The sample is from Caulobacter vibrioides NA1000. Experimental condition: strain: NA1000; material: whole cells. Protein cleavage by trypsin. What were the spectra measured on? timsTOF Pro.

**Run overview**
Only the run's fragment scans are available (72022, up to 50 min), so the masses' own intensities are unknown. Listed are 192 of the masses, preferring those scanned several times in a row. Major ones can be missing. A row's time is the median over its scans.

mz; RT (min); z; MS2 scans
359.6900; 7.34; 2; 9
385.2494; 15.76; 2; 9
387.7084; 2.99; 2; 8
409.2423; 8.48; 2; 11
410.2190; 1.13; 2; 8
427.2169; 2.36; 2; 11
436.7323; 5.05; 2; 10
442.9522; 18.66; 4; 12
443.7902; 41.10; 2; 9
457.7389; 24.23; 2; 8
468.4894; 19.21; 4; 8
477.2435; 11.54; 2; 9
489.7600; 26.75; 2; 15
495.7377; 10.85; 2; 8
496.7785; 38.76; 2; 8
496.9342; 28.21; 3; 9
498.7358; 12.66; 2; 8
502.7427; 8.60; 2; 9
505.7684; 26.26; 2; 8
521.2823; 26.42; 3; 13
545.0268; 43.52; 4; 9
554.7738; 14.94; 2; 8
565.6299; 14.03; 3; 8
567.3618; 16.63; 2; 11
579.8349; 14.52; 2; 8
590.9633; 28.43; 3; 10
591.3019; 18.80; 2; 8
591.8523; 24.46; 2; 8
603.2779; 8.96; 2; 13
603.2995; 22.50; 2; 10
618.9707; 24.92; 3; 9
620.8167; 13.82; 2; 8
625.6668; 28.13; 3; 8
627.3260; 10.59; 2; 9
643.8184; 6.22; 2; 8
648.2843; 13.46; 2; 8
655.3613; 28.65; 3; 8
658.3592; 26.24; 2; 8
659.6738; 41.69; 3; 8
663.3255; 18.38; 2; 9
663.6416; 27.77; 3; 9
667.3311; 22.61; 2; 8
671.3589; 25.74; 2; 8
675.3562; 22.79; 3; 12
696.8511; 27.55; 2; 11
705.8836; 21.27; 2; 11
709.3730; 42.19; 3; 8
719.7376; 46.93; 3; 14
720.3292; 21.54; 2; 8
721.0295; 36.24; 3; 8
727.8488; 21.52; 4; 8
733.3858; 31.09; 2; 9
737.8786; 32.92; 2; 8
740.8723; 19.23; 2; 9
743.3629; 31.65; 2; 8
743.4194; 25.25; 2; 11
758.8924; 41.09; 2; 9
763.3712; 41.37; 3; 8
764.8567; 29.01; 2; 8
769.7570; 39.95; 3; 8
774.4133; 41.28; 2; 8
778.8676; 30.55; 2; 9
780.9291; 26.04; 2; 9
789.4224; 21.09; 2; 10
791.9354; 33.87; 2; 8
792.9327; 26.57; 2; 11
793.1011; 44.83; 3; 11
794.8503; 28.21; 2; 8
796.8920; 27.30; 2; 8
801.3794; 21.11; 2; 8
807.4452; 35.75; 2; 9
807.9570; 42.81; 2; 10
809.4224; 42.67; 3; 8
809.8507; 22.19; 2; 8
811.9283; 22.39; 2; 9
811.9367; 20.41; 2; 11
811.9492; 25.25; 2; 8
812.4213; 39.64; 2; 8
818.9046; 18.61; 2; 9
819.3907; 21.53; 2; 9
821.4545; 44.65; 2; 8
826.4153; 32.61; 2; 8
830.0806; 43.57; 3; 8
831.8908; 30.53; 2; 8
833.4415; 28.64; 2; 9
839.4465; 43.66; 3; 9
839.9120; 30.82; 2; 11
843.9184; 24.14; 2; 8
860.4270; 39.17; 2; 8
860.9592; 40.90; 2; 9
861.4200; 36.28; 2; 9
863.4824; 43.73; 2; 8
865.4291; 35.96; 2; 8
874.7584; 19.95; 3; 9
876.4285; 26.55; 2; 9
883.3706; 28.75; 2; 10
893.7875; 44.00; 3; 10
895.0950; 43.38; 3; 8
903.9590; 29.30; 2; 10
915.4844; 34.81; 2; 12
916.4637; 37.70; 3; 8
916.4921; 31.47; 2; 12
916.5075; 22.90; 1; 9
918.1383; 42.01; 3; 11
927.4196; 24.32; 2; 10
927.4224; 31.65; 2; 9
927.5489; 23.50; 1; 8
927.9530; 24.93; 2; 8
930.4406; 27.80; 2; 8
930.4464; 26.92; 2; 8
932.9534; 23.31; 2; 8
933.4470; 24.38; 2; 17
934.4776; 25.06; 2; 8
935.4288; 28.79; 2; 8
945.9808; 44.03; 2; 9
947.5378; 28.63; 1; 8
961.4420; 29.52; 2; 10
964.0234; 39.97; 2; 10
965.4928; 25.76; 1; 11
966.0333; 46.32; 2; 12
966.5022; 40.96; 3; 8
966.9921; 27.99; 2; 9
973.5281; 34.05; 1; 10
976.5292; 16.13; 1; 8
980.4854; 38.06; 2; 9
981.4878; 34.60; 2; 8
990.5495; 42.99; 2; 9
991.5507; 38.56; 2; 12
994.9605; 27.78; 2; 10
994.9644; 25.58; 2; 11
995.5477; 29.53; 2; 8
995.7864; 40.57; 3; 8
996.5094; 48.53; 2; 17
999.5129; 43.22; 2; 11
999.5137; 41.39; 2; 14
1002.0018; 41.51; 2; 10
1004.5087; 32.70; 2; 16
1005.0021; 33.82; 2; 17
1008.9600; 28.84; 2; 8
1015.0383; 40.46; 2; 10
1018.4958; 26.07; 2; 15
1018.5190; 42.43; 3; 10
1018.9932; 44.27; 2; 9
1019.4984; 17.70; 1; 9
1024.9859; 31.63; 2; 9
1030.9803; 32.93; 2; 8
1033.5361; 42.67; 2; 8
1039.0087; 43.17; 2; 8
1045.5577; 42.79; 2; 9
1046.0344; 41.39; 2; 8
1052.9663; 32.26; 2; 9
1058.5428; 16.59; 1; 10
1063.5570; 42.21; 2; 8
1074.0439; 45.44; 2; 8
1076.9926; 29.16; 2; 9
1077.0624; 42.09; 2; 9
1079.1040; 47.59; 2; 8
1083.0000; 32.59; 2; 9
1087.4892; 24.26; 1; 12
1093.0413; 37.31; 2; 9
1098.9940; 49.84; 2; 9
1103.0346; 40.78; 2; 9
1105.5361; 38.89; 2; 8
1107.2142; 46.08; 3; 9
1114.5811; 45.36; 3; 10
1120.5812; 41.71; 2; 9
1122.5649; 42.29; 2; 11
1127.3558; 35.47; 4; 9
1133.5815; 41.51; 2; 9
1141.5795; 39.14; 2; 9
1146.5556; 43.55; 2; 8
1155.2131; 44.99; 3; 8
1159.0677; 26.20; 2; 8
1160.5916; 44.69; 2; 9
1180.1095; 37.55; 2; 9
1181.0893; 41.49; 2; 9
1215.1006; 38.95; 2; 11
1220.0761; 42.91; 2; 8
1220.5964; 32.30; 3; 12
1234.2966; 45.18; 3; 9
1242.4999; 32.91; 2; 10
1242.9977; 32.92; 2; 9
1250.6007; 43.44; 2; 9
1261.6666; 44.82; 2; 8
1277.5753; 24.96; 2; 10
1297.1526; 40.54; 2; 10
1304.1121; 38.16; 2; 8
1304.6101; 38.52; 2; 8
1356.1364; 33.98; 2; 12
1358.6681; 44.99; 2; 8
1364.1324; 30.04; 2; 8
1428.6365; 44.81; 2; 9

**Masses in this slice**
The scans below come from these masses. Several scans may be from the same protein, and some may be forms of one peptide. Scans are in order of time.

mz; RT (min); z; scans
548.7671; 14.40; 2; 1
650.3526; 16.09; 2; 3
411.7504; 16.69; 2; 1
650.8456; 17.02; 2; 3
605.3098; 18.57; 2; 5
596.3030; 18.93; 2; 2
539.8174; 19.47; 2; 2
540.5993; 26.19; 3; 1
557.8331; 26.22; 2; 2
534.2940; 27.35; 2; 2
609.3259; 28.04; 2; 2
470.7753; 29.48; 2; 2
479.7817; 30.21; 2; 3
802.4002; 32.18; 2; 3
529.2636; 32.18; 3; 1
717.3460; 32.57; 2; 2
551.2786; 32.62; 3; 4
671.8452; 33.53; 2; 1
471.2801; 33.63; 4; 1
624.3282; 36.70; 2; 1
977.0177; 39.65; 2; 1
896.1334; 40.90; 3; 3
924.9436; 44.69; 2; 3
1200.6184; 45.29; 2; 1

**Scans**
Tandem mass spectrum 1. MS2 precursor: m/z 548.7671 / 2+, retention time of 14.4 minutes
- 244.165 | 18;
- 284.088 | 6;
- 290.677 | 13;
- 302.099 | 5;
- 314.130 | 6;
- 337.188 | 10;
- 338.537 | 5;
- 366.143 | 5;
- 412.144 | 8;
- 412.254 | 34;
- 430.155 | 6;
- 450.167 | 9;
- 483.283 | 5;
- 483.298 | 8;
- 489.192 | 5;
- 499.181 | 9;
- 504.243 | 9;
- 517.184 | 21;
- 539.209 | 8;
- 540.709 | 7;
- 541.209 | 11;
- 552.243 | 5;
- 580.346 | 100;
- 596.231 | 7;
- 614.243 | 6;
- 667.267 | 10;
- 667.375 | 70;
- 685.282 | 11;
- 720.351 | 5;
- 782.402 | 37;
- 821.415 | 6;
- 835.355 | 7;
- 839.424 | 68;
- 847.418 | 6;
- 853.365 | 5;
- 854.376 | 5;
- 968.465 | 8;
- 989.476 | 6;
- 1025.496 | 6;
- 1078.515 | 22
Leading candidate: AGEGDSPAPAPK
Assignment confidence: 0.99
Protein: Acetyltransferase component of pyruvate dehydrogenase complex (CCNA_01803, A0A0H3C893)
Peak identities: 580.346 (y6) | 667.375 (y7) | 839.424 (y9) | 782.402 (y8) | 412.254 (y4) | 517.184 (b6) | 244.165 (y2) | 290.677 (y6^2) | 685.282 (b8) | 337.188 (int PAPA) | 667.267 (b8-H2O) | 499.181 (b6-H2O) | 504.243 (y11-H2O^2) | 412.144 (b5-H2O) | 968.465 (y10) | 483.298 (y5) | 596.231 (b7-H2O) | 835.355 (b10-H2O) | 284.088 (int EGD-H2O) | 1025.496 (y11) | 614.243 (b7) | 821.415 (y9-H2O) | 430.155 (b5) | 302.099 (int EGD) | 489.192 (a6) | 853.365 (b10)

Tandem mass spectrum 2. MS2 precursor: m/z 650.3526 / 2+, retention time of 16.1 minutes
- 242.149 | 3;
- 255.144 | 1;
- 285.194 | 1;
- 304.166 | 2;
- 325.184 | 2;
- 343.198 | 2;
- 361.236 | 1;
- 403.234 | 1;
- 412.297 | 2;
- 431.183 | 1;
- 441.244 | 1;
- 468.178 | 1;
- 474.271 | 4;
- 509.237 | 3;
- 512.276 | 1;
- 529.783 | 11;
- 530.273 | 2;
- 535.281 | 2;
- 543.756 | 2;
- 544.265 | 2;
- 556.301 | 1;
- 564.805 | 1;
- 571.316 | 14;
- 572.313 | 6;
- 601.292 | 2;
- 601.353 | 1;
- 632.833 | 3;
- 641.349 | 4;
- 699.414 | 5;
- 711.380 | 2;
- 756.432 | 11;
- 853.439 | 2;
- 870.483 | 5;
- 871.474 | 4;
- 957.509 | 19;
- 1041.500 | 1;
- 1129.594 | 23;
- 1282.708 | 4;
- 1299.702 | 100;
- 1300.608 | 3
Leading candidate: GIATSNGKPAVER
Assignment confidence: 0.99
Protein: Phosphatase/phosphohexomutase family protein (CCNA_02181, A0A0H3C8E9)
Peak identities: 1299.702 (prec) | 1129.594 (y11) | 957.509 (y9) | 571.316 (y5) | 756.432 (y7) | 529.783 (y10^2) | 699.414 (y6) | 870.483 (y8) | 641.349 (prec-H2O^2) | 474.271 (y4) | 242.149 (b3) | 544.265 (b6) | 325.184 (b4-H2O) | 304.166 (y2) | 601.292 (b7) | 343.198 (b4) | 853.439 (y8-NH3) | 711.380 (b8-H2O) | 403.234 (y3) | 556.301 (y11-H2O^2)

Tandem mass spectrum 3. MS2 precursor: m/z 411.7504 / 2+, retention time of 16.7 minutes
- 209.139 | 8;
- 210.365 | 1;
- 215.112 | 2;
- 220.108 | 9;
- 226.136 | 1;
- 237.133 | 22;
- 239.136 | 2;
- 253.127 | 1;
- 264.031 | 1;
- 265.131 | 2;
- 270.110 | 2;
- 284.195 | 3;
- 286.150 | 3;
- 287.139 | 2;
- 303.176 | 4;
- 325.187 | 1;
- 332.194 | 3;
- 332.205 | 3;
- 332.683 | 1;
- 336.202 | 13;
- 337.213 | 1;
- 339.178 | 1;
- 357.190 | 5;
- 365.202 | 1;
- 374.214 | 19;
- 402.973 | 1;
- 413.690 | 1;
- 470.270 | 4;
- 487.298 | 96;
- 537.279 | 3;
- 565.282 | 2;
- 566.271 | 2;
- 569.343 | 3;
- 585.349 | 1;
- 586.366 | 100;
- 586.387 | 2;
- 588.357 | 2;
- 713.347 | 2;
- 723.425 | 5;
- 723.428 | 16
Leading candidate: VHVLAAGR
Assignment confidence: 0.99
Protein: ATP-dependent transporter SufC (sufC, A0A0H3C8K7)
Peak identities: 586.366 (y6) | 487.298 (y5) | 237.133 (b2) | 374.214 (y4) | 336.202 (b3) | 209.139 (a2) | 357.190 (y4-NH3) | 723.425 (y7) | 303.176 (y3) | 470.270 (y5-NH3) | 286.150 (y3-NH3) | 569.343 (y6-NH3) | 284.195 (int VLA) | 215.112 (y2-NH3)

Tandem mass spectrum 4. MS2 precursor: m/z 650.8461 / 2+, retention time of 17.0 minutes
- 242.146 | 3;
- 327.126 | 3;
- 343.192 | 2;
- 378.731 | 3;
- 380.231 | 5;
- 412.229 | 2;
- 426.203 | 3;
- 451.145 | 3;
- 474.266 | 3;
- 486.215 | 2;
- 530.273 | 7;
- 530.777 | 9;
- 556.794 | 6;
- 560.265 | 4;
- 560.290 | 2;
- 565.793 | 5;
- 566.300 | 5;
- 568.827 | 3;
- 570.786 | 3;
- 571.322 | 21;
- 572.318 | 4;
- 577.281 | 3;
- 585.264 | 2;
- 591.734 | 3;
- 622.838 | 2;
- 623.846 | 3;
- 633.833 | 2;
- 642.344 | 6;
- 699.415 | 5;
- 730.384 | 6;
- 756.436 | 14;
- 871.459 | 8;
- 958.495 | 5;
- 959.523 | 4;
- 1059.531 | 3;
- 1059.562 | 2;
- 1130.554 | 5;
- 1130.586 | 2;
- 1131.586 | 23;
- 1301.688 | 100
Against scan 2, the neutral mass is about 0.99 Da heavier. Recurring here: that scan's b3, b4, y4, y5, y6 and y7. Moved by the same mass, divided by the ion's charge: that scan's y8 to 871.459, y9 to 958.495, y10^2 to 530.273, y11 to 1130.586.
Leading candidate: GIATSN[Deamidated]GKPAVER
Assignment confidence: 0.99
Protein: Phosphatase/phosphohexomutase family protein (CCNA_02181, A0A0H3C8E9)
Peak identities: 571.322 (y5) | 756.436 (y7) | 530.777 (y10^2 isotope) | 871.459 (y8) | 530.273 (y10^2) | 730.384 (b8) | 556.794 (y11-H2O^2) | 642.344 (prec-NH3^2) | 566.300 (y11^2 isotope) | 699.415 (y6) | 958.495 (y9) | 565.793 (y11^2) | 474.266 (y4) | 242.146 (b3) | 1059.531 (y10) | 343.192 (b4) | 1130.586 (y11)

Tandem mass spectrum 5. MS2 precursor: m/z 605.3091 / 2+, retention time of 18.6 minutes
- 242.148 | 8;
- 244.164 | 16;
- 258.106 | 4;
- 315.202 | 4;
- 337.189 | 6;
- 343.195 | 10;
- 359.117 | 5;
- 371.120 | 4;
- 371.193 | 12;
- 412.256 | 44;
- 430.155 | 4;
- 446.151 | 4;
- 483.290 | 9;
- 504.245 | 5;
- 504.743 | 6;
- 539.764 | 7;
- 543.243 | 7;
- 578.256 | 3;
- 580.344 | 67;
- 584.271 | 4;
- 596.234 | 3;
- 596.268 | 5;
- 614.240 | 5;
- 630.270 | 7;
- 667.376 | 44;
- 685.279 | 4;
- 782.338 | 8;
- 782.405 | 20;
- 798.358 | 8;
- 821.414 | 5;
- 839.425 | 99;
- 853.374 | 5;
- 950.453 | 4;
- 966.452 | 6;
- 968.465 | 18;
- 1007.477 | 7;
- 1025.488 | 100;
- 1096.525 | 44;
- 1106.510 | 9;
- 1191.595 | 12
Compared with scan 1, this peptide measures about 113.08 Da heavier. Shared peaks include scan 1's y4, y5, y6, y7, y8, y9, y10 and y11. Moved by the same mass: that scan's b5 to 543.243 (b6 here), b6 to 630.270 (b7 here), b8 to 798.358 (b9 here), b10 to 966.452 (b11 here).
Leading candidate: LAGEGDSPAPAPK
Assignment confidence: 0.99
Protein: Acetyltransferase component of pyruvate dehydrogenase complex (CCNA_01803, A0A0H3C893)
Peak identities: 1025.488 (y11) | 839.425 (y9) | 580.344 (y6) | 412.256 (y4) | 667.376 (y7) | 1096.525 (y12) | 782.405 (y8) | 968.465 (y10) | 244.164 (y2) | 371.193 (b4) | 343.195 (a4) | 483.290 (y5) | 798.358 (b9) | 242.148 (b3) | 1007.477 (y11-H2O) | 630.270 (b7) | 539.764 (y12-H2O^2) | 543.243 (b6) | 337.189 (int PAPA) | 504.743 (y11-H2O^2 isotope) | 966.452 (b11) | 821.414 (y9-H2O) | 359.117 (int GEGD) | 504.245 (y11-H2O^2) | 950.453 (y10-H2O) | 315.202 (y3) | 258.106 (int AGE)

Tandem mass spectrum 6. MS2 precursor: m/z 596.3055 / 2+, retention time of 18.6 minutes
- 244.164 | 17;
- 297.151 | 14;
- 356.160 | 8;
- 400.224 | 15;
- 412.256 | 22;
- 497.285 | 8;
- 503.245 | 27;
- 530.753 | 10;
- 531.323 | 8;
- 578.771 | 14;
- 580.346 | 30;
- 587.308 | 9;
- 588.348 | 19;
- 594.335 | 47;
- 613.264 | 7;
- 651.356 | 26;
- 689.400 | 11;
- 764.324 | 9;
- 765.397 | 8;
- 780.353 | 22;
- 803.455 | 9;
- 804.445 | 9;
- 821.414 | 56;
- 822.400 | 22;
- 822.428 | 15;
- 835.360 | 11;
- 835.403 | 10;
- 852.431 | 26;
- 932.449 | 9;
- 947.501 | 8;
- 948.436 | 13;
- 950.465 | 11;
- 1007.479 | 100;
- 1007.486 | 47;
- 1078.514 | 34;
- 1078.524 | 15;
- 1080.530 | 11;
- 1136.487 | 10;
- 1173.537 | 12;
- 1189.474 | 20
Compared with scan 5, the neutral mass is about 18.01 Da lighter. The peaks in common include scan 5's y2, y4 and y6. Shifted by that mass: that scan's b9 to 780.353, b11 to 948.436, y9 to 821.414, y10 to 950.465, y11 to 1007.479.
Leading candidate: LAGEGDS[Dehydrated]PAPAPK
Assignment confidence: 0.55
Lower-ranked matches: LAGEGD[Dehydrated]SPAPAPK (prob. 0.35)
Protein: Acetyltransferase component of pyruvate dehydrogenase complex (CCNA_01803, A0A0H3C893)
Peak identities (first sequence): 1007.479 (y11) | 821.414 (y9) | 1078.514 (y12) | 580.346 (y6) | 412.256 (y4) | 780.353 (b9) | 244.164 (y2) | 948.436 (b11) | 950.465 (y10) | 530.753 (y12-H2O^2) | 932.449 (y10-H2O)

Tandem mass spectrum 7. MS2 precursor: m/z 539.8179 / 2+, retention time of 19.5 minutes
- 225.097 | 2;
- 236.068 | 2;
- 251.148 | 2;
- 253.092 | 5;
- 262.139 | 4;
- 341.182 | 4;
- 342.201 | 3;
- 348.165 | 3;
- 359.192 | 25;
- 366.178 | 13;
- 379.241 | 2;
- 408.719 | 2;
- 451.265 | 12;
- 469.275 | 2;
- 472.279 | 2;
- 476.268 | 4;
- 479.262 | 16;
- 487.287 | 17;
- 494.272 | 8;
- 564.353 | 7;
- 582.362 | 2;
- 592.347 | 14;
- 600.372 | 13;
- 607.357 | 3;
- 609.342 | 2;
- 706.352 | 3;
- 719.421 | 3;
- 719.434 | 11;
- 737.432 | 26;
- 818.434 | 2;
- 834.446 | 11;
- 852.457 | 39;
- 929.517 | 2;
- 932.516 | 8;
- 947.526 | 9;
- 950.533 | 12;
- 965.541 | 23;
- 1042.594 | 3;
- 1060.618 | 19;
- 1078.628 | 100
Leading candidate: LLDHIKPDK
Assignment confidence: 0.99
Protein: ATP-dependent transporter SufC (sufC, A0A0H3C8K7)
Peak identities: 1078.628 (prec) | 852.457 (y7) | 737.432 (y6) | 359.192 (y3) | 965.541 (y8) | 487.287 (y4) | 479.262 (b4) | 592.347 (b5) | 366.178 (int LDH) | 600.372 (y5) | 451.265 (a4) | 834.446 (y7-H2O) | 947.526 (y8-H2O) | 932.516 (b8) | 494.272 (int DHIK) | 564.353 (a5) | 253.092 (int DH) | 262.139 (y2) | 341.182 (y3-H2O) | 342.201 (b3) | 719.421 (y6-H2O) | 469.275 (y4-H2O) | 251.148 (int HI) | 582.362 (y5-H2O) | 225.097 (int DH-CO)

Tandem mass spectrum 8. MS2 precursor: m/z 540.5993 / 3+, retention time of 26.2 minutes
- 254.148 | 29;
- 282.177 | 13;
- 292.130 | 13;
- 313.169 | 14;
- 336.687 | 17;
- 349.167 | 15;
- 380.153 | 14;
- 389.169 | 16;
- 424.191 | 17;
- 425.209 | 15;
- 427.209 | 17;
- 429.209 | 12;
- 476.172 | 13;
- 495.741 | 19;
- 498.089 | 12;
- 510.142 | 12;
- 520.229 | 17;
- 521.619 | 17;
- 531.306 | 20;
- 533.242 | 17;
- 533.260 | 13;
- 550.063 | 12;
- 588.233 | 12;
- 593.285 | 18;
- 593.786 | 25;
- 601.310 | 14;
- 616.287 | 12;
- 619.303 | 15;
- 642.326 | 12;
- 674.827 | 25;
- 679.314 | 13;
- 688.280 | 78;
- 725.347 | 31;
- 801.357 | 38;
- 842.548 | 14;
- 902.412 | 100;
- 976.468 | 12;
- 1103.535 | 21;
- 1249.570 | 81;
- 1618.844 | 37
Leading candidate: VATVM[Oxidation]TVTLTC[Carbamidomethyl]DHR
Assignment confidence: 0.99
Protein: Acetyltransferase component of pyruvate dehydrogenase complex (CCNA_01803, A0A0H3C893)
Peak identities: 902.412 (y7) | 1249.570 (y10) | 688.280 (y5) | 801.357 (y6) | 725.347 (y12^2) | 254.148 (b3-H2O) | 674.827 (y11^2) | 427.209 (y3) | 619.303 (b6) | 601.310 (b6-H2O) | 616.287 (y10-H2O^2)

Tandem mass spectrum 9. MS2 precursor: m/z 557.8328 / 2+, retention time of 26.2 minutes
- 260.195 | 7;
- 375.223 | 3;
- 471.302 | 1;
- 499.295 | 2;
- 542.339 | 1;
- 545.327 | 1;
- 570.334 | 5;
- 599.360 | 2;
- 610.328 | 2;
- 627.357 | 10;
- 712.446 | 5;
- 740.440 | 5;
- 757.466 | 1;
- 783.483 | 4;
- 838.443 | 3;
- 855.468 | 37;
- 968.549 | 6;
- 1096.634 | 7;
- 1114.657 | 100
Leading candidate: RLASAAGLDLK
Assignment confidence: 0.99
Protein: Acetyltransferase component of pyruvate dehydrogenase complex (CCNA_01803, A0A0H3C893)
Peak identities: 1114.657 (prec) | 855.468 (b9) | 627.357 (b7) | 260.195 (y2) | 968.549 (b10) | 712.446 (a8) | 740.440 (b8) | 570.334 (b6) | 838.443 (b9-NH3) | 375.223 (y3) | 499.295 (b5) | 599.360 (a7) | 610.328 (b7-NH3) | 542.339 (a6) | 545.327 (y5) | 471.302 (a5)

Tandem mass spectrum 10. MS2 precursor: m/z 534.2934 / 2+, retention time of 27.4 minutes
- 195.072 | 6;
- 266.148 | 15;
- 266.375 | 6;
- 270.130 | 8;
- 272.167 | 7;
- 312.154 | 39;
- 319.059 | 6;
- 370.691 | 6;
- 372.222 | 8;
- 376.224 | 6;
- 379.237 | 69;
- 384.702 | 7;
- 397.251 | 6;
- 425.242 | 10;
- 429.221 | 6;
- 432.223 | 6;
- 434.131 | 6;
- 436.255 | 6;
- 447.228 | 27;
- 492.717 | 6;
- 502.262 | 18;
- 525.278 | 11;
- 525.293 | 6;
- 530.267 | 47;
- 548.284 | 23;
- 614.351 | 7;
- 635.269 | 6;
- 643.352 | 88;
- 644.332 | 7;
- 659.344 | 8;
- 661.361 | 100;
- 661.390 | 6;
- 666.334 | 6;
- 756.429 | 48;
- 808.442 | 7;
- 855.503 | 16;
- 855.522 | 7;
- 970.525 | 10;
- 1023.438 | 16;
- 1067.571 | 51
Leading candidate: PDVILT[Dehydrated]GASGR
Assignment confidence: 0.75
Lower-ranked matches: PDVILTGAS[Dehydrated]GR (prob. 0.10)
Protein: Alpha/beta hydrolase family protein (CCNA_01943, A0A0H3C8L2)
Peak identities (first sequence): 643.352 (y7) | 756.429 (y8) | 530.267 (y6) | 312.154 (b3) | 447.228 (y5) | 855.503 (y9) | 970.525 (y10) | 425.242 (b4) | 429.221 (y5-H2O) | 525.293 (prec-H2O^2)

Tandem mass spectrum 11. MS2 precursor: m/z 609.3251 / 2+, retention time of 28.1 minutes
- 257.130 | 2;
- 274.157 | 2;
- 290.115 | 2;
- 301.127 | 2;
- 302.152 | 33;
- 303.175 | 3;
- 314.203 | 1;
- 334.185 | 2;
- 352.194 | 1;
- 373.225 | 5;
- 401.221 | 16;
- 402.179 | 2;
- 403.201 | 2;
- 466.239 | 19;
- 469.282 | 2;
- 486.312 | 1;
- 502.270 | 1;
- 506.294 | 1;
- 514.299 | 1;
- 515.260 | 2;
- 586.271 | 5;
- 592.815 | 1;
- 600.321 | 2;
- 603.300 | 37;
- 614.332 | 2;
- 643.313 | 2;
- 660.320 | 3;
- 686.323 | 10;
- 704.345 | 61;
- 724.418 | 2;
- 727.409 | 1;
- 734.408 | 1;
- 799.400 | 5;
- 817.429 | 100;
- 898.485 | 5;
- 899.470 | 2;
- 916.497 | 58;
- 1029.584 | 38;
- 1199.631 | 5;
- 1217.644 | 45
Leading candidate: GMLVITHYQR
Assignment confidence: 0.99
Protein: ATP-dependent transporter SufC (sufC, A0A0H3C8K7)
Peak identities: 817.429 (y6) | 704.345 (y5) | 916.497 (y7) | 1217.644 (prec) | 1029.584 (y8) | 603.300 (y4) | 302.152 (b3) | 466.239 (y3) | 401.221 (b4) | 373.225 (a4) | 586.271 (y4-NH3) | 898.485 (y7-H2O) | 303.175 (y2) | 600.321 (prec-H2O^2) | 899.470 (y7-NH3) | 301.127 (int HY) | 334.185 (int ITH-H2O) | 402.179 (int THY) | 515.260 (int ITHY) | 274.157 (a3) | 506.294 (y8-H2O^2) | 514.299 (b5) | 734.408 (b7-H2O) | 486.312 (a5) | 352.194 (int ITH)

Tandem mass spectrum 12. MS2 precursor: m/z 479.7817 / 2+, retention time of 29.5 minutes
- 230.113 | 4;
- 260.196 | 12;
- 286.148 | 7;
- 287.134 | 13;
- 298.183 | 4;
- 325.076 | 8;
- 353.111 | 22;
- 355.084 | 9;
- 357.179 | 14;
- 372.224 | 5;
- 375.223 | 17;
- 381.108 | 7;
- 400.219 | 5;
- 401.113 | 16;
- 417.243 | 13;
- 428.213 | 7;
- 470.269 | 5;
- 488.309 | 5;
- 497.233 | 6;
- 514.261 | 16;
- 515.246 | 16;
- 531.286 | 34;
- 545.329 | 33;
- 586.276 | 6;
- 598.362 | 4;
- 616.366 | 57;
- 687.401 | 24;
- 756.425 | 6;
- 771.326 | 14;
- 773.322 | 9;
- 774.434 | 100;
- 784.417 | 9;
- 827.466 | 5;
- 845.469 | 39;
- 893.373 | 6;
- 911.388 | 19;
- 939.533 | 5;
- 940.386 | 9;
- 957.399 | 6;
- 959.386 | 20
Compared with scan 9, this peptide measures about 156.10 Da lighter. The peaks in common include scan 9's y2, y3 and y5.
Leading candidate: LASAAGLDLK
Assignment confidence: 0.99
Protein: Acetyltransferase component of pyruvate dehydrogenase complex (CCNA_01803, A0A0H3C893)
Peak identities: 774.434 (y8) | 616.366 (y6) | 845.469 (y9) | 545.329 (y5) | 687.401 (y7) | 375.223 (y3) | 357.179 (int AGLD) | 287.134 (int SAAG) | 260.196 (y2) | 756.425 (y8-H2O) | 488.309 (y4) | 827.466 (y9-H2O) | 230.113 (int ASA) | 598.362 (y6-H2O)

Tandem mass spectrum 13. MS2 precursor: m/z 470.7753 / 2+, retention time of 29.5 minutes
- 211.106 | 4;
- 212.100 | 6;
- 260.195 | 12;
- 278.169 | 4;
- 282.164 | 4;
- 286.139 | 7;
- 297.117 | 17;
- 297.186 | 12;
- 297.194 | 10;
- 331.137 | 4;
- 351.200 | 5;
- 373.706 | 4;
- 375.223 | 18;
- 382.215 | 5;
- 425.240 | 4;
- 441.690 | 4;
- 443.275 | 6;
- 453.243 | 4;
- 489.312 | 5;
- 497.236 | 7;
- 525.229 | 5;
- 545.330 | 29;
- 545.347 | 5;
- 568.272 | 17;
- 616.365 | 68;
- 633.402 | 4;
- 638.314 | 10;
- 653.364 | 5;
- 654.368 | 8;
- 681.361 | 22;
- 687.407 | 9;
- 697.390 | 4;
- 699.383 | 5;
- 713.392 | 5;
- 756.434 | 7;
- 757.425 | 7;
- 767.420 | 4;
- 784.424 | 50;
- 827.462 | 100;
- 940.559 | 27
Compared with scan 12, this peptide measures about 18.01 Da lighter. The peaks in common include scan 12's y2, y3, y5, y6 and y7. Shifted by that mass: scan 12's y8 to 756.434, y9 to 827.462.
Leading candidate: LAS[Dehydrated]AAGLDLK
Assignment confidence: 0.90
Protein: Acetyltransferase component of pyruvate dehydrogenase complex (CCNA_01803, A0A0H3C893)
Peak identities: 827.462 (y9) | 616.365 (y6) | 545.330 (y5) | 681.361 (b8) | 375.223 (y3) | 260.195 (y2) | 687.407 (y7) | 286.139 (int GLD) | 756.434 (y8) | 653.364 (a8) | 453.243 (b6)

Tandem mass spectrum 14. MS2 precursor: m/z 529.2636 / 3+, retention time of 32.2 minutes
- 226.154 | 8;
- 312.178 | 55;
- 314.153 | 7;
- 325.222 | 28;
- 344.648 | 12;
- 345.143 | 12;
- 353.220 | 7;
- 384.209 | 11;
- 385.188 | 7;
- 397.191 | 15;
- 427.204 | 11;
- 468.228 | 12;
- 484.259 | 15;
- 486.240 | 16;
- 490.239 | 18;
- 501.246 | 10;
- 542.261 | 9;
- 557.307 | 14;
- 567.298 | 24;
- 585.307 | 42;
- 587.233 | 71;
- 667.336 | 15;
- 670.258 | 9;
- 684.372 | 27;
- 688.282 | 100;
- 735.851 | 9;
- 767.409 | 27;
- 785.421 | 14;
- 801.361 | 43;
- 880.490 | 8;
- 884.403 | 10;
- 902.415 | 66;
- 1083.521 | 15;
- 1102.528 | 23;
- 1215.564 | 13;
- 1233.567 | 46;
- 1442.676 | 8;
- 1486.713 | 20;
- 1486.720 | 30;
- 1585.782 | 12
Compared with scan 8, this peptide measures about 34.01 Da lighter. The peaks in common include that scan's y3, y5, y6 and y7. Shifted by that mass: scan 8's b6 to 585.307.
Leading candidate: VAT[Dehydrated]VMTVTLTC[Carbamidomethyl]DHR
Assignment confidence: 0.85
Protein: Acetyltransferase component of pyruvate dehydrogenase complex (CCNA_01803, A0A0H3C893)
Peak identities: 688.282 (y5) | 587.233 (y4) | 902.415 (y7) | 312.178 (y2) | 1233.567 (y10) | 801.361 (y6) | 585.307 (b6) | 325.222 (a4) | 684.372 (b7) | 767.409 (b8-H2O) | 567.298 (b6-H2O) | 1102.528 (y9) | 1486.713 (y13) | 484.259 (b5) | 785.421 (b8) | 557.307 (a6) | 1215.564 (y10-H2O) | 344.648 (y5^2) | 1585.782 (prec) | 427.204 (y3) | 501.246 (y8^2) | 884.403 (y7-H2O) | 880.490 (b9-H2O) | 226.154 (a3) | 314.153 (int T[Dehydrated]VM) | 353.220 (b4) | 385.188 (int AT[Dehydrated]VM)

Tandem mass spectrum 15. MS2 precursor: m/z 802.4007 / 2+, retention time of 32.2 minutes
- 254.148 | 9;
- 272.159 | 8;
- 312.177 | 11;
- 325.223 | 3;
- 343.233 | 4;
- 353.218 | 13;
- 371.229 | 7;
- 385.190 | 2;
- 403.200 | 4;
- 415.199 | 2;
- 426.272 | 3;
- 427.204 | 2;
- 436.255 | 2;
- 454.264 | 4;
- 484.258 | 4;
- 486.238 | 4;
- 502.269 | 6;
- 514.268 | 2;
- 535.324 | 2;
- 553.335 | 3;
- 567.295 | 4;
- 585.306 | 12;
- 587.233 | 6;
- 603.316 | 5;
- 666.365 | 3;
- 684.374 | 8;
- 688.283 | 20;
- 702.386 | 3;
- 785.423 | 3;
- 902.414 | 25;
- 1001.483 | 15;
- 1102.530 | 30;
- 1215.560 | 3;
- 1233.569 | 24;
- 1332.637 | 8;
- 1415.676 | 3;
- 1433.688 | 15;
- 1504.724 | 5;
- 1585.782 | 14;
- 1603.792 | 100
Against scan 8, the neutral mass is about 15.99 Da lighter. Recurring here: that scan's y3, y5 and y7. Moved by the same mass: that scan's b6 to 603.316, y10 to 1233.569.
Leading candidate: VATVMTVTLTC[Carbamidomethyl]DHR
Assignment confidence: 0.99
Protein: Acetyltransferase component of pyruvate dehydrogenase complex (CCNA_01803, A0A0H3C893)
Peak identities: 1603.792 (prec) | 1102.530 (y9) | 902.414 (y7) | 1233.569 (y10) | 688.283 (y5) | 1001.483 (y8) | 1433.688 (y12) | 353.218 (b4-H2O) | 585.306 (b6-H2O) | 312.177 (y2) | 254.148 (b3-H2O) | 684.374 (b7-H2O) | 1332.637 (y11) | 272.159 (b3) | 371.229 (b4) | 587.233 (y4) | 502.269 (b5) | 1504.724 (y13) | 603.316 (b6) | 403.200 (int ATVM) | 343.233 (a4) | 484.258 (b5-H2O) | 785.423 (b8-H2O) | 1415.676 (y12-H2O) | 1215.560 (y10-H2O) | 702.386 (b7) | 427.204 (y3)

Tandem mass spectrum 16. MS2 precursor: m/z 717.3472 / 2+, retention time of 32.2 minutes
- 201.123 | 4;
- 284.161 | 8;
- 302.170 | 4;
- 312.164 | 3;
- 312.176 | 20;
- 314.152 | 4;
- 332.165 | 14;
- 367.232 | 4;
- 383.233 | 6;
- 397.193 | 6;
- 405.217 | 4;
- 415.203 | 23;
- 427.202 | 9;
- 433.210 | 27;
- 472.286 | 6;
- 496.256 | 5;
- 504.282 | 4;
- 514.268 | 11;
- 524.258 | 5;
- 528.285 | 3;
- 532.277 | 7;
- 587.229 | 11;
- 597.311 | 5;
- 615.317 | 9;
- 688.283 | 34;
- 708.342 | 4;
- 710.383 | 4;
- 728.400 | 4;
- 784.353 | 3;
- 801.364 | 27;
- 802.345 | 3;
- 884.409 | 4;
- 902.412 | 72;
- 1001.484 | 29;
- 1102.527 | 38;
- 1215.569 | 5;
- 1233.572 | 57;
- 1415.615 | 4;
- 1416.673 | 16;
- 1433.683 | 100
Compared with scan 15, this peptide measures about 170.11 Da lighter. Recurring here: that scan's y2, y3, y4, y5, y7, y8, y9 and y10. Shifted by that mass: that scan's b4 to 201.123 (b2 here), b5 to 332.165 (b3 here), b6 to 433.210 (b4 here), b7 to 532.277 (b5 here).
Leading candidate: TVMTVTLTC[Carbamidomethyl]DHR
Assignment confidence: 0.99
Protein: Acetyltransferase component of pyruvate dehydrogenase complex (CCNA_01803, A0A0H3C893)
Peak identities: 1433.683 (prec) | 902.412 (y7) | 1233.572 (y10) | 1102.527 (y9) | 688.283 (y5) | 1001.484 (y8) | 801.364 (y6) | 433.210 (b4) | 415.203 (b4-H2O) | 312.176 (y2) | 332.165 (b3) | 514.268 (b5-H2O) | 587.229 (y4) | 615.317 (b6-H2O) | 427.202 (y3) | 284.161 (int TVT-H2O) | 532.277 (b5) | 1215.569 (y10-H2O) | 884.409 (y7-H2O) | 728.400 (b7-H2O) | 405.217 (a4) | 201.123 (b2) | 314.152 (b3-H2O) | 504.282 (a5) | 708.342 (prec-H2O^2) | 302.170 (int TVT) | 784.353 (y6-NH3)

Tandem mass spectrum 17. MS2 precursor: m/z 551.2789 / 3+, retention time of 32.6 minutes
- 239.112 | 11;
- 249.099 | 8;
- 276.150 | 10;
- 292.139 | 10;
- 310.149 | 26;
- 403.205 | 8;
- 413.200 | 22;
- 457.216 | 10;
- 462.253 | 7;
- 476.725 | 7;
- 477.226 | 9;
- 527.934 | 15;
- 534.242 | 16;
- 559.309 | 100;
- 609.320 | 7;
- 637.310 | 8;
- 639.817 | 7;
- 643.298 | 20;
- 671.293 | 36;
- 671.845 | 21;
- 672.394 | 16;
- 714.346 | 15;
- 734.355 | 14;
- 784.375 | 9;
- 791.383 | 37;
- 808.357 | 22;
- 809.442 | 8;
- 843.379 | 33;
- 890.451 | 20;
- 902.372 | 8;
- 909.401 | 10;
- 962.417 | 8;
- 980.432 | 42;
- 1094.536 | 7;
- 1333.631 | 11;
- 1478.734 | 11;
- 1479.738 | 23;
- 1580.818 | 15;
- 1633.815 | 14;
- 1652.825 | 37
Leading candidate: ATHFWAEHLPSVEK
Assignment confidence: 0.99
Protein: Alpha/beta hydrolase family protein (CCNA_01943, A0A0H3C8L2)
Peak identities: 559.309 (y5) | 980.432 (b8) | 843.379 (b7) | 310.149 (b3) | 1479.738 (y12) | 413.200 (int PSVE) | 671.845 (y11^2) | 643.298 (b5) | 672.394 (y6) | 714.346 (b6) | 239.112 (int TH) | 292.139 (b3-H2O) | 457.216 (b4) | 276.150 (y2) | 962.417 (b8-H2O) | 809.442 (y7) | 462.253 (y4)

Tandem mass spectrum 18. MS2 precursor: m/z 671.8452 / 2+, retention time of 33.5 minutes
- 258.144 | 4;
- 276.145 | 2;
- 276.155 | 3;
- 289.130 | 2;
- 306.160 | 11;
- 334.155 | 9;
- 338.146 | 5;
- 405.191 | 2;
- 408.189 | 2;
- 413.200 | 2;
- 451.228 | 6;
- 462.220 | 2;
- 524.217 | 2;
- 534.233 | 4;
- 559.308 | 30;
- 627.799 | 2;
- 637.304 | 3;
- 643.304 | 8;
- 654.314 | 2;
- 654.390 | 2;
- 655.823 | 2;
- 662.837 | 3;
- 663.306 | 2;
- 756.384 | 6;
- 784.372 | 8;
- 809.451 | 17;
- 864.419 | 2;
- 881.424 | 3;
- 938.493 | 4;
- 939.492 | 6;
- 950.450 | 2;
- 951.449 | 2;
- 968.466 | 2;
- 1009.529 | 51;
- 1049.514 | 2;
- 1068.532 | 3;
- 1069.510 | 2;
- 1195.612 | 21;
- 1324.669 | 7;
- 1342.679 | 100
Compared with scan 17, this peptide measures about 309.14 Da lighter. Recurring here: that scan's y2, y5 and y7. Moved by the same mass: that scan's b5 to 334.155 (b2 here), b7 to 534.233 (b4 here).
Leading candidate: FWAEHLPSVEK
Assignment confidence: 0.99
Protein: Alpha/beta hydrolase family protein (CCNA_01943, A0A0H3C8L2)
Peak identities: 1342.679 (prec) | 1009.529 (y9) | 559.308 (y5) | 1195.612 (y10) | 809.451 (y7) | 306.160 (a2) | 334.155 (b2) | 784.372 (b6) | 451.228 (int AEHL) | 756.384 (a6) | 338.146 (int AEH) | 258.144 (y2-H2O) | 534.233 (b4) | 938.493 (y8) | 276.155 (y2) | 662.837 (prec-H2O^2) | 881.424 (b7) | 968.466 (b8) | 1049.514 (b9-H2O) | 405.191 (b3) | 413.200 (int PSVE) | 951.449 (b8-H2O isotope) | 950.450 (b8-H2O)

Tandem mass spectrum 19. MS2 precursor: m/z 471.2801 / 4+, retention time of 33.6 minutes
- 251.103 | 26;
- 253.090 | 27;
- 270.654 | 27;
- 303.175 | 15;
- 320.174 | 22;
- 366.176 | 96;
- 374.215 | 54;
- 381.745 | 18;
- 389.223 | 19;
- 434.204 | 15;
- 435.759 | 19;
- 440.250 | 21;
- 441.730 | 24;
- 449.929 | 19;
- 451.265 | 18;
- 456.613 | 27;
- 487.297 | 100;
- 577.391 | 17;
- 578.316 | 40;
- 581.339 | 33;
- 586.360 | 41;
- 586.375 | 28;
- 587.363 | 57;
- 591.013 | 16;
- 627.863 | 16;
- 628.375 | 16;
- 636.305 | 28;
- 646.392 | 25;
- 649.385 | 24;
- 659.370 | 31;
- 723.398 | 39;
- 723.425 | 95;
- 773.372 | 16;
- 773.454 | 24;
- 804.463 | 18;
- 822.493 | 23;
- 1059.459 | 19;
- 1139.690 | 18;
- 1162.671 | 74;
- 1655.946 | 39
Relative to scan 3, this peptide measures about 1059.61 Da heavier. Recurring here: that scan's y3, y4, y5, y6 and y7.
Leading candidate: LLDHIKPDKVHVLAAGR
Assignment confidence: 0.99
Protein: ATP-dependent transporter SufC (sufC, A0A0H3C8K7)
Peak identities: 487.297 (y5) | 366.176 (int LDH) | 723.425 (y7) | 1162.671 (y11) | 374.215 (y4) | 586.360 (y6) | 1655.946 (y15) | 822.493 (y8) | 440.250 (int PDKV) | 303.175 (y3)

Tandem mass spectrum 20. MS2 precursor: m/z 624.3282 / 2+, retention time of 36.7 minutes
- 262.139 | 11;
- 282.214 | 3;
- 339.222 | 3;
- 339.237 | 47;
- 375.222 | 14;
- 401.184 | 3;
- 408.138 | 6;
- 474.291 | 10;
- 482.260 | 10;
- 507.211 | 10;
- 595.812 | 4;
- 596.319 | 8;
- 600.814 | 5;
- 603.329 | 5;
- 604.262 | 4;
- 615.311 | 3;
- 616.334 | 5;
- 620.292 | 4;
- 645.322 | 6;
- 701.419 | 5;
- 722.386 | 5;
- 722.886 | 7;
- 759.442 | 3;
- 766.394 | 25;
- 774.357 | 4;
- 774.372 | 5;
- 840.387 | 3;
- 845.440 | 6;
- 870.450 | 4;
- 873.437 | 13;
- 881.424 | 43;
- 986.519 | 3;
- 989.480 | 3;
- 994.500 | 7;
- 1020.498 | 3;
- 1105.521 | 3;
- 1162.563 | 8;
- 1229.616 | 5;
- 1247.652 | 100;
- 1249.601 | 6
Leading candidate: GIT[Dehydrated]IDYEVIDK
Assignment confidence: 0.85
Protein: Alpha/beta hydrolase family protein (CCNA_01943, A0A0H3C8L2)
Peak identities: 1247.652 (prec) | 881.424 (y7) | 766.394 (y6) | 375.222 (y3) | 873.437 (b8) | 262.139 (y2) | 474.291 (y4) | 507.211 (int DYEV) | 482.260 (b5) | 994.500 (y8) | 845.440 (a8) | 408.138 (int DYE) | 645.322 (b6) | 774.372 (b7) | 603.329 (y5) | 595.812 (y10^2) | 986.519 (b9)

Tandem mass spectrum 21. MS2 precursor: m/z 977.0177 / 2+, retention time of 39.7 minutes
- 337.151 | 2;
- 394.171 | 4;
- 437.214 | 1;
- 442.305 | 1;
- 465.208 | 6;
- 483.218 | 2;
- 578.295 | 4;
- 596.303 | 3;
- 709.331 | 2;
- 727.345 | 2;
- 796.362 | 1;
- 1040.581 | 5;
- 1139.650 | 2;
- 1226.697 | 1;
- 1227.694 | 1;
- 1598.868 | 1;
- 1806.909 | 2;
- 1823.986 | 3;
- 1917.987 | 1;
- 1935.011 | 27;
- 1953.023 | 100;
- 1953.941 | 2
Leading candidate: EPQGAIMSVGAGEQRPVVK
Assignment confidence: 0.99
Protein: Acetyltransferase component of pyruvate dehydrogenase complex (CCNA_01803, A0A0H3C893)
Peak identities: 1953.023 (prec) | 465.208 (b5-H2O) | 1040.581 (y10) | 394.171 (b4-H2O) | 578.295 (b6-H2O) | 1823.986 (y18) | 596.303 (b6) | 1806.909 (b18) | 727.345 (b7) | 337.151 (b3-H2O) | 709.331 (b7-H2O) | 1139.650 (y11) | 483.218 (b5) | 1227.694 (y12 isotope) | 442.305 (y4) | 796.362 (b8-H2O) | 1598.868 (y16) | 1226.697 (y12)

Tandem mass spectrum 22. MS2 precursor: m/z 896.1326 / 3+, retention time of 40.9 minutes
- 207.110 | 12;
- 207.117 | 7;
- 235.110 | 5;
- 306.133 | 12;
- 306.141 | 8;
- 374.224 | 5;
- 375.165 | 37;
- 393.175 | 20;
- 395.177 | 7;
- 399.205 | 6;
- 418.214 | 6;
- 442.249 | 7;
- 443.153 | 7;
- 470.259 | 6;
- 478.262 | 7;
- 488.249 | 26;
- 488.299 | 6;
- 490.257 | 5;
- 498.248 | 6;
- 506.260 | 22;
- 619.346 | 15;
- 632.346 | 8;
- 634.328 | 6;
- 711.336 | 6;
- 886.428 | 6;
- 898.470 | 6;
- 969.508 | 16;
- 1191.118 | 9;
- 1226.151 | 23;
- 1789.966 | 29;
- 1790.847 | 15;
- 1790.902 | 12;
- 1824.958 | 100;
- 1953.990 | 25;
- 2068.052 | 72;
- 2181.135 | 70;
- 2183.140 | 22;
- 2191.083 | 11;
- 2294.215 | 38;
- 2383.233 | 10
Leading candidate: SFASIINEPQ[Deamidated]GAIMSVGAGEQRPVVK
Assignment confidence: 0.40
Lower-ranked matches: SFASIINEPQGAIMSVGAGEQ[Deamidated]RPVVK (prob. 0.35)
Protein: Acetyltransferase component of pyruvate dehydrogenase complex (CCNA_01803, A0A0H3C893), if the peptide is right
Peak identities (first sequence): 1824.958 (y18) | 2068.052 (y20) | 2181.135 (y21) | 2294.215 (y22) | 375.165 (b4-H2O) | 488.249 (b5-H2O) | 1953.990 (y19) | 506.260 (b5) | 393.175 (b4) | 619.346 (b6) | 207.110 (a2) | 1191.118 (y23^2) | 306.141 (b3) | 478.262 (a5) | 470.259 (int IINE) | 235.110 (b2)

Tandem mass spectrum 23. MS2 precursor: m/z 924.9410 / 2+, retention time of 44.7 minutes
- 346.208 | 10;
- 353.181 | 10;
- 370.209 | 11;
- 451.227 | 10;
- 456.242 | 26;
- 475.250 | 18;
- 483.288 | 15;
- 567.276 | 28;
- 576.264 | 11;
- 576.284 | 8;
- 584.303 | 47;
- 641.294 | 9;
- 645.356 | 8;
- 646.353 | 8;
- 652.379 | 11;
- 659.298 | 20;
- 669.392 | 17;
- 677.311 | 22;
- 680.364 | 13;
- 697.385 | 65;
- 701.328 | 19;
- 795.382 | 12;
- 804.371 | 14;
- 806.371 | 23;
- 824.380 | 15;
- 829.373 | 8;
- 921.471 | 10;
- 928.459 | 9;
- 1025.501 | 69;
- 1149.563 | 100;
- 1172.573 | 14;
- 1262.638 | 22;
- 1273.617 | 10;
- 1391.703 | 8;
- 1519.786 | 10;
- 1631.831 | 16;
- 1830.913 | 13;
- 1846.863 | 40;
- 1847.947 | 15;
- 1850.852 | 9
Leading candidate: ELFGETFPVQSYFER
Assignment confidence: 0.99
Protein: Phosphatase/phosphohexomutase family protein (CCNA_02181, A0A0H3C8E9)
Peak identities: 1025.501 (y8) | 806.371 (b7-H2O) | 677.311 (b6) | 659.298 (b6-H2O) | 701.328 (y5) | 824.380 (b7) | 1172.573 (y9) | 576.264 (b5) | 1273.617 (y10) | 451.227 (y3) | 928.459 (y7) | 829.373 (y6)
Looks chimeric with: DVLQQLPMEFAVEAQK [z=2] - 346.208 (y3) | 456.242 (b4) | 475.250 (y4) | 584.303 (b5) | 645.356 (y6) | 697.385 (b6) | 921.471 (y8) | 1149.563 (y10) | 1262.638 (y11) | 1631.831 (y14)

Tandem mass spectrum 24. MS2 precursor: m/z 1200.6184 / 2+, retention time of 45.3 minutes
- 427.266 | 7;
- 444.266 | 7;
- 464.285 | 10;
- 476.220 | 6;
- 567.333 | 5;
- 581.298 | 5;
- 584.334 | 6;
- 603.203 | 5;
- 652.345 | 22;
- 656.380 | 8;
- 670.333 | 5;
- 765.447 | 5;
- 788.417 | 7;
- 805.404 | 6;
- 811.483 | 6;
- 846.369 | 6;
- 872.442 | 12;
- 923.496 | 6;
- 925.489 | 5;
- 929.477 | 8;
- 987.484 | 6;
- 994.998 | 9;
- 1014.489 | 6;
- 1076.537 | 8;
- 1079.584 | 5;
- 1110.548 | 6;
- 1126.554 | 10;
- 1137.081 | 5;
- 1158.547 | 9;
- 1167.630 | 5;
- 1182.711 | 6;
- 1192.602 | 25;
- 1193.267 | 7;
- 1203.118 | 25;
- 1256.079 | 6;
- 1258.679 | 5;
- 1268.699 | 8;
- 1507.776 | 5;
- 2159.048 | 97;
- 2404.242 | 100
Leading candidate: LKPEEFQGGTFSISNLGMFGIK
Assignment confidence: 0.90
Protein: Acetyltransferase component of pyruvate dehydrogenase complex (CCNA_01803, A0A0H3C893)
Peak identities: 2159.048 (y20) | 652.345 (y6) | 872.442 (b7) | 464.285 (y4) | 929.477 (b8) | 765.447 (y7) | 1079.584 (y10)

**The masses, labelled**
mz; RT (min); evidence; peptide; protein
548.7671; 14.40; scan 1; AGEGDSPAPAPK; Acetyltransferase component of pyruvate dehydrogenase complex (A0A0H3C893)
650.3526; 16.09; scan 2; GIATSNGKPAVER; Phosphatase/phosphohexomutase family protein (A0A0H3C8E9)
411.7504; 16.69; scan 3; VHVLAAGR; sufC
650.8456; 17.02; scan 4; GIATSN[Deamidated]GKPAVER; Phosphatase/phosphohexomutase family protein (A0A0H3C8E9)
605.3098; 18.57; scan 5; LAGEGDSPAPAPK; Acetyltransferase component of pyruvate dehydrogenase complex (A0A0H3C893)
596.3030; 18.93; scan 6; LAGEGDS[Dehydrated]PAPAPK (site uncertain); Acetyltransferase component of pyruvate dehydrogenase complex (A0A0H3C893)
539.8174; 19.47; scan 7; LLDHIKPDK; sufC
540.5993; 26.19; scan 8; VATVM[Oxidation]TVTLTC[Carbamidomethyl]DHR; Acetyltransferase component of pyruvate dehydrogenase complex (A0A0H3C893)
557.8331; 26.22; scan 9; RLASAAGLDLK; Acetyltransferase component of pyruvate dehydrogenase complex (A0A0H3C893)
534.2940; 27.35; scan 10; PDVILT[Dehydrated]GASGR (site uncertain); Alpha/beta hydrolase family protein (A0A0H3C8L2)
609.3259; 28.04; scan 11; GMLVITHYQR; sufC
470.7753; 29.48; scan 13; LAS[Dehydrated]AAGLDLK; Acetyltransferase component of pyruvate dehydrogenase complex (A0A0H3C893)
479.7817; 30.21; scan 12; LASAAGLDLK; Acetyltransferase component of pyruvate dehydrogenase complex (A0A0H3C893)
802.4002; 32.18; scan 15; VATVMTVTLTC[Carbamidomethyl]DHR; Acetyltransferase component of pyruvate dehydrogenase complex (A0A0H3C893)
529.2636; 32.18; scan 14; VAT[Dehydrated]VMTVTLTC[Carbamidomethyl]DHR; Acetyltransferase component of pyruvate dehydrogenase complex (A0A0H3C893)
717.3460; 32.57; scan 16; TVMTVTLTC[Carbamidomethyl]DHR; Acetyltransferase component of pyruvate dehydrogenase complex (A0A0H3C893)
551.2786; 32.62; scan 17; ATHFWAEHLPSVEK; Alpha/beta hydrolase family protein (A0A0H3C8L2)
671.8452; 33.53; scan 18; FWAEHLPSVEK; Alpha/beta hydrolase family protein (A0A0H3C8L2)
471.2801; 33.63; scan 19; LLDHIKPDKVHVLAAGR; sufC
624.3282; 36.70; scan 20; GIT[Dehydrated]IDYEVIDK; Alpha/beta hydrolase family protein (A0A0H3C8L2)
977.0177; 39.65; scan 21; EPQGAIMSVGAGEQRPVVK; Acetyltransferase component of pyruvate dehydrogenase complex (A0A0H3C893)
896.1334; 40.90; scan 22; SFASIINEPQ[Deamidated]GAIMSVGAGEQRPVVK (only a guess); Acetyltransferase component of pyruvate dehydrogenase complex (A0A0H3C893), if the peptide is right
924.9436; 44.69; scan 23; ELFGETFPVQSYFER; Phosphatase/phosphohexomutase family protein (A0A0H3C8E9)
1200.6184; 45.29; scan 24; LKPEEFQGGTFSISNLGMFGIK; Acetyltransferase component of pyruvate dehydrogenase complex (A0A0H3C893)

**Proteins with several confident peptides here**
- Scans 1, 5, 6, 8, 9, 12, 13, 14, 15, 16, 21 and 24: 8 peptides of Acetyltransferase component of pyruvate dehydrogenase complex (CCNA_01803, A0A0H3C893). These scans cover residues 77-89, 132-142, 336-357, 365-383 and 389-402 of its 428 residues. Scan 22 may belong here too.
- Scans 2, 4 and 23: 2 peptides of Phosphatase/phosphohexomutase family protein (CCNA_02181, A0A0H3C8E9). These scans cover residues 62-76 and 110-122 of its 221 residues.
- Scans 3, 7, 11 and 19: 4 peptides of ATP-dependent transporter SufC (sufC, A0A0H3C8K7). These scans cover residues 197-223 of its 249 residues.
- Scans 10, 17, 18 and 20: 4 peptides of Alpha/beta hydrolase family protein (CCNA_01943, A0A0H3C8L2). These scans cover residues 2-12 and 177-201 of its 216 residues.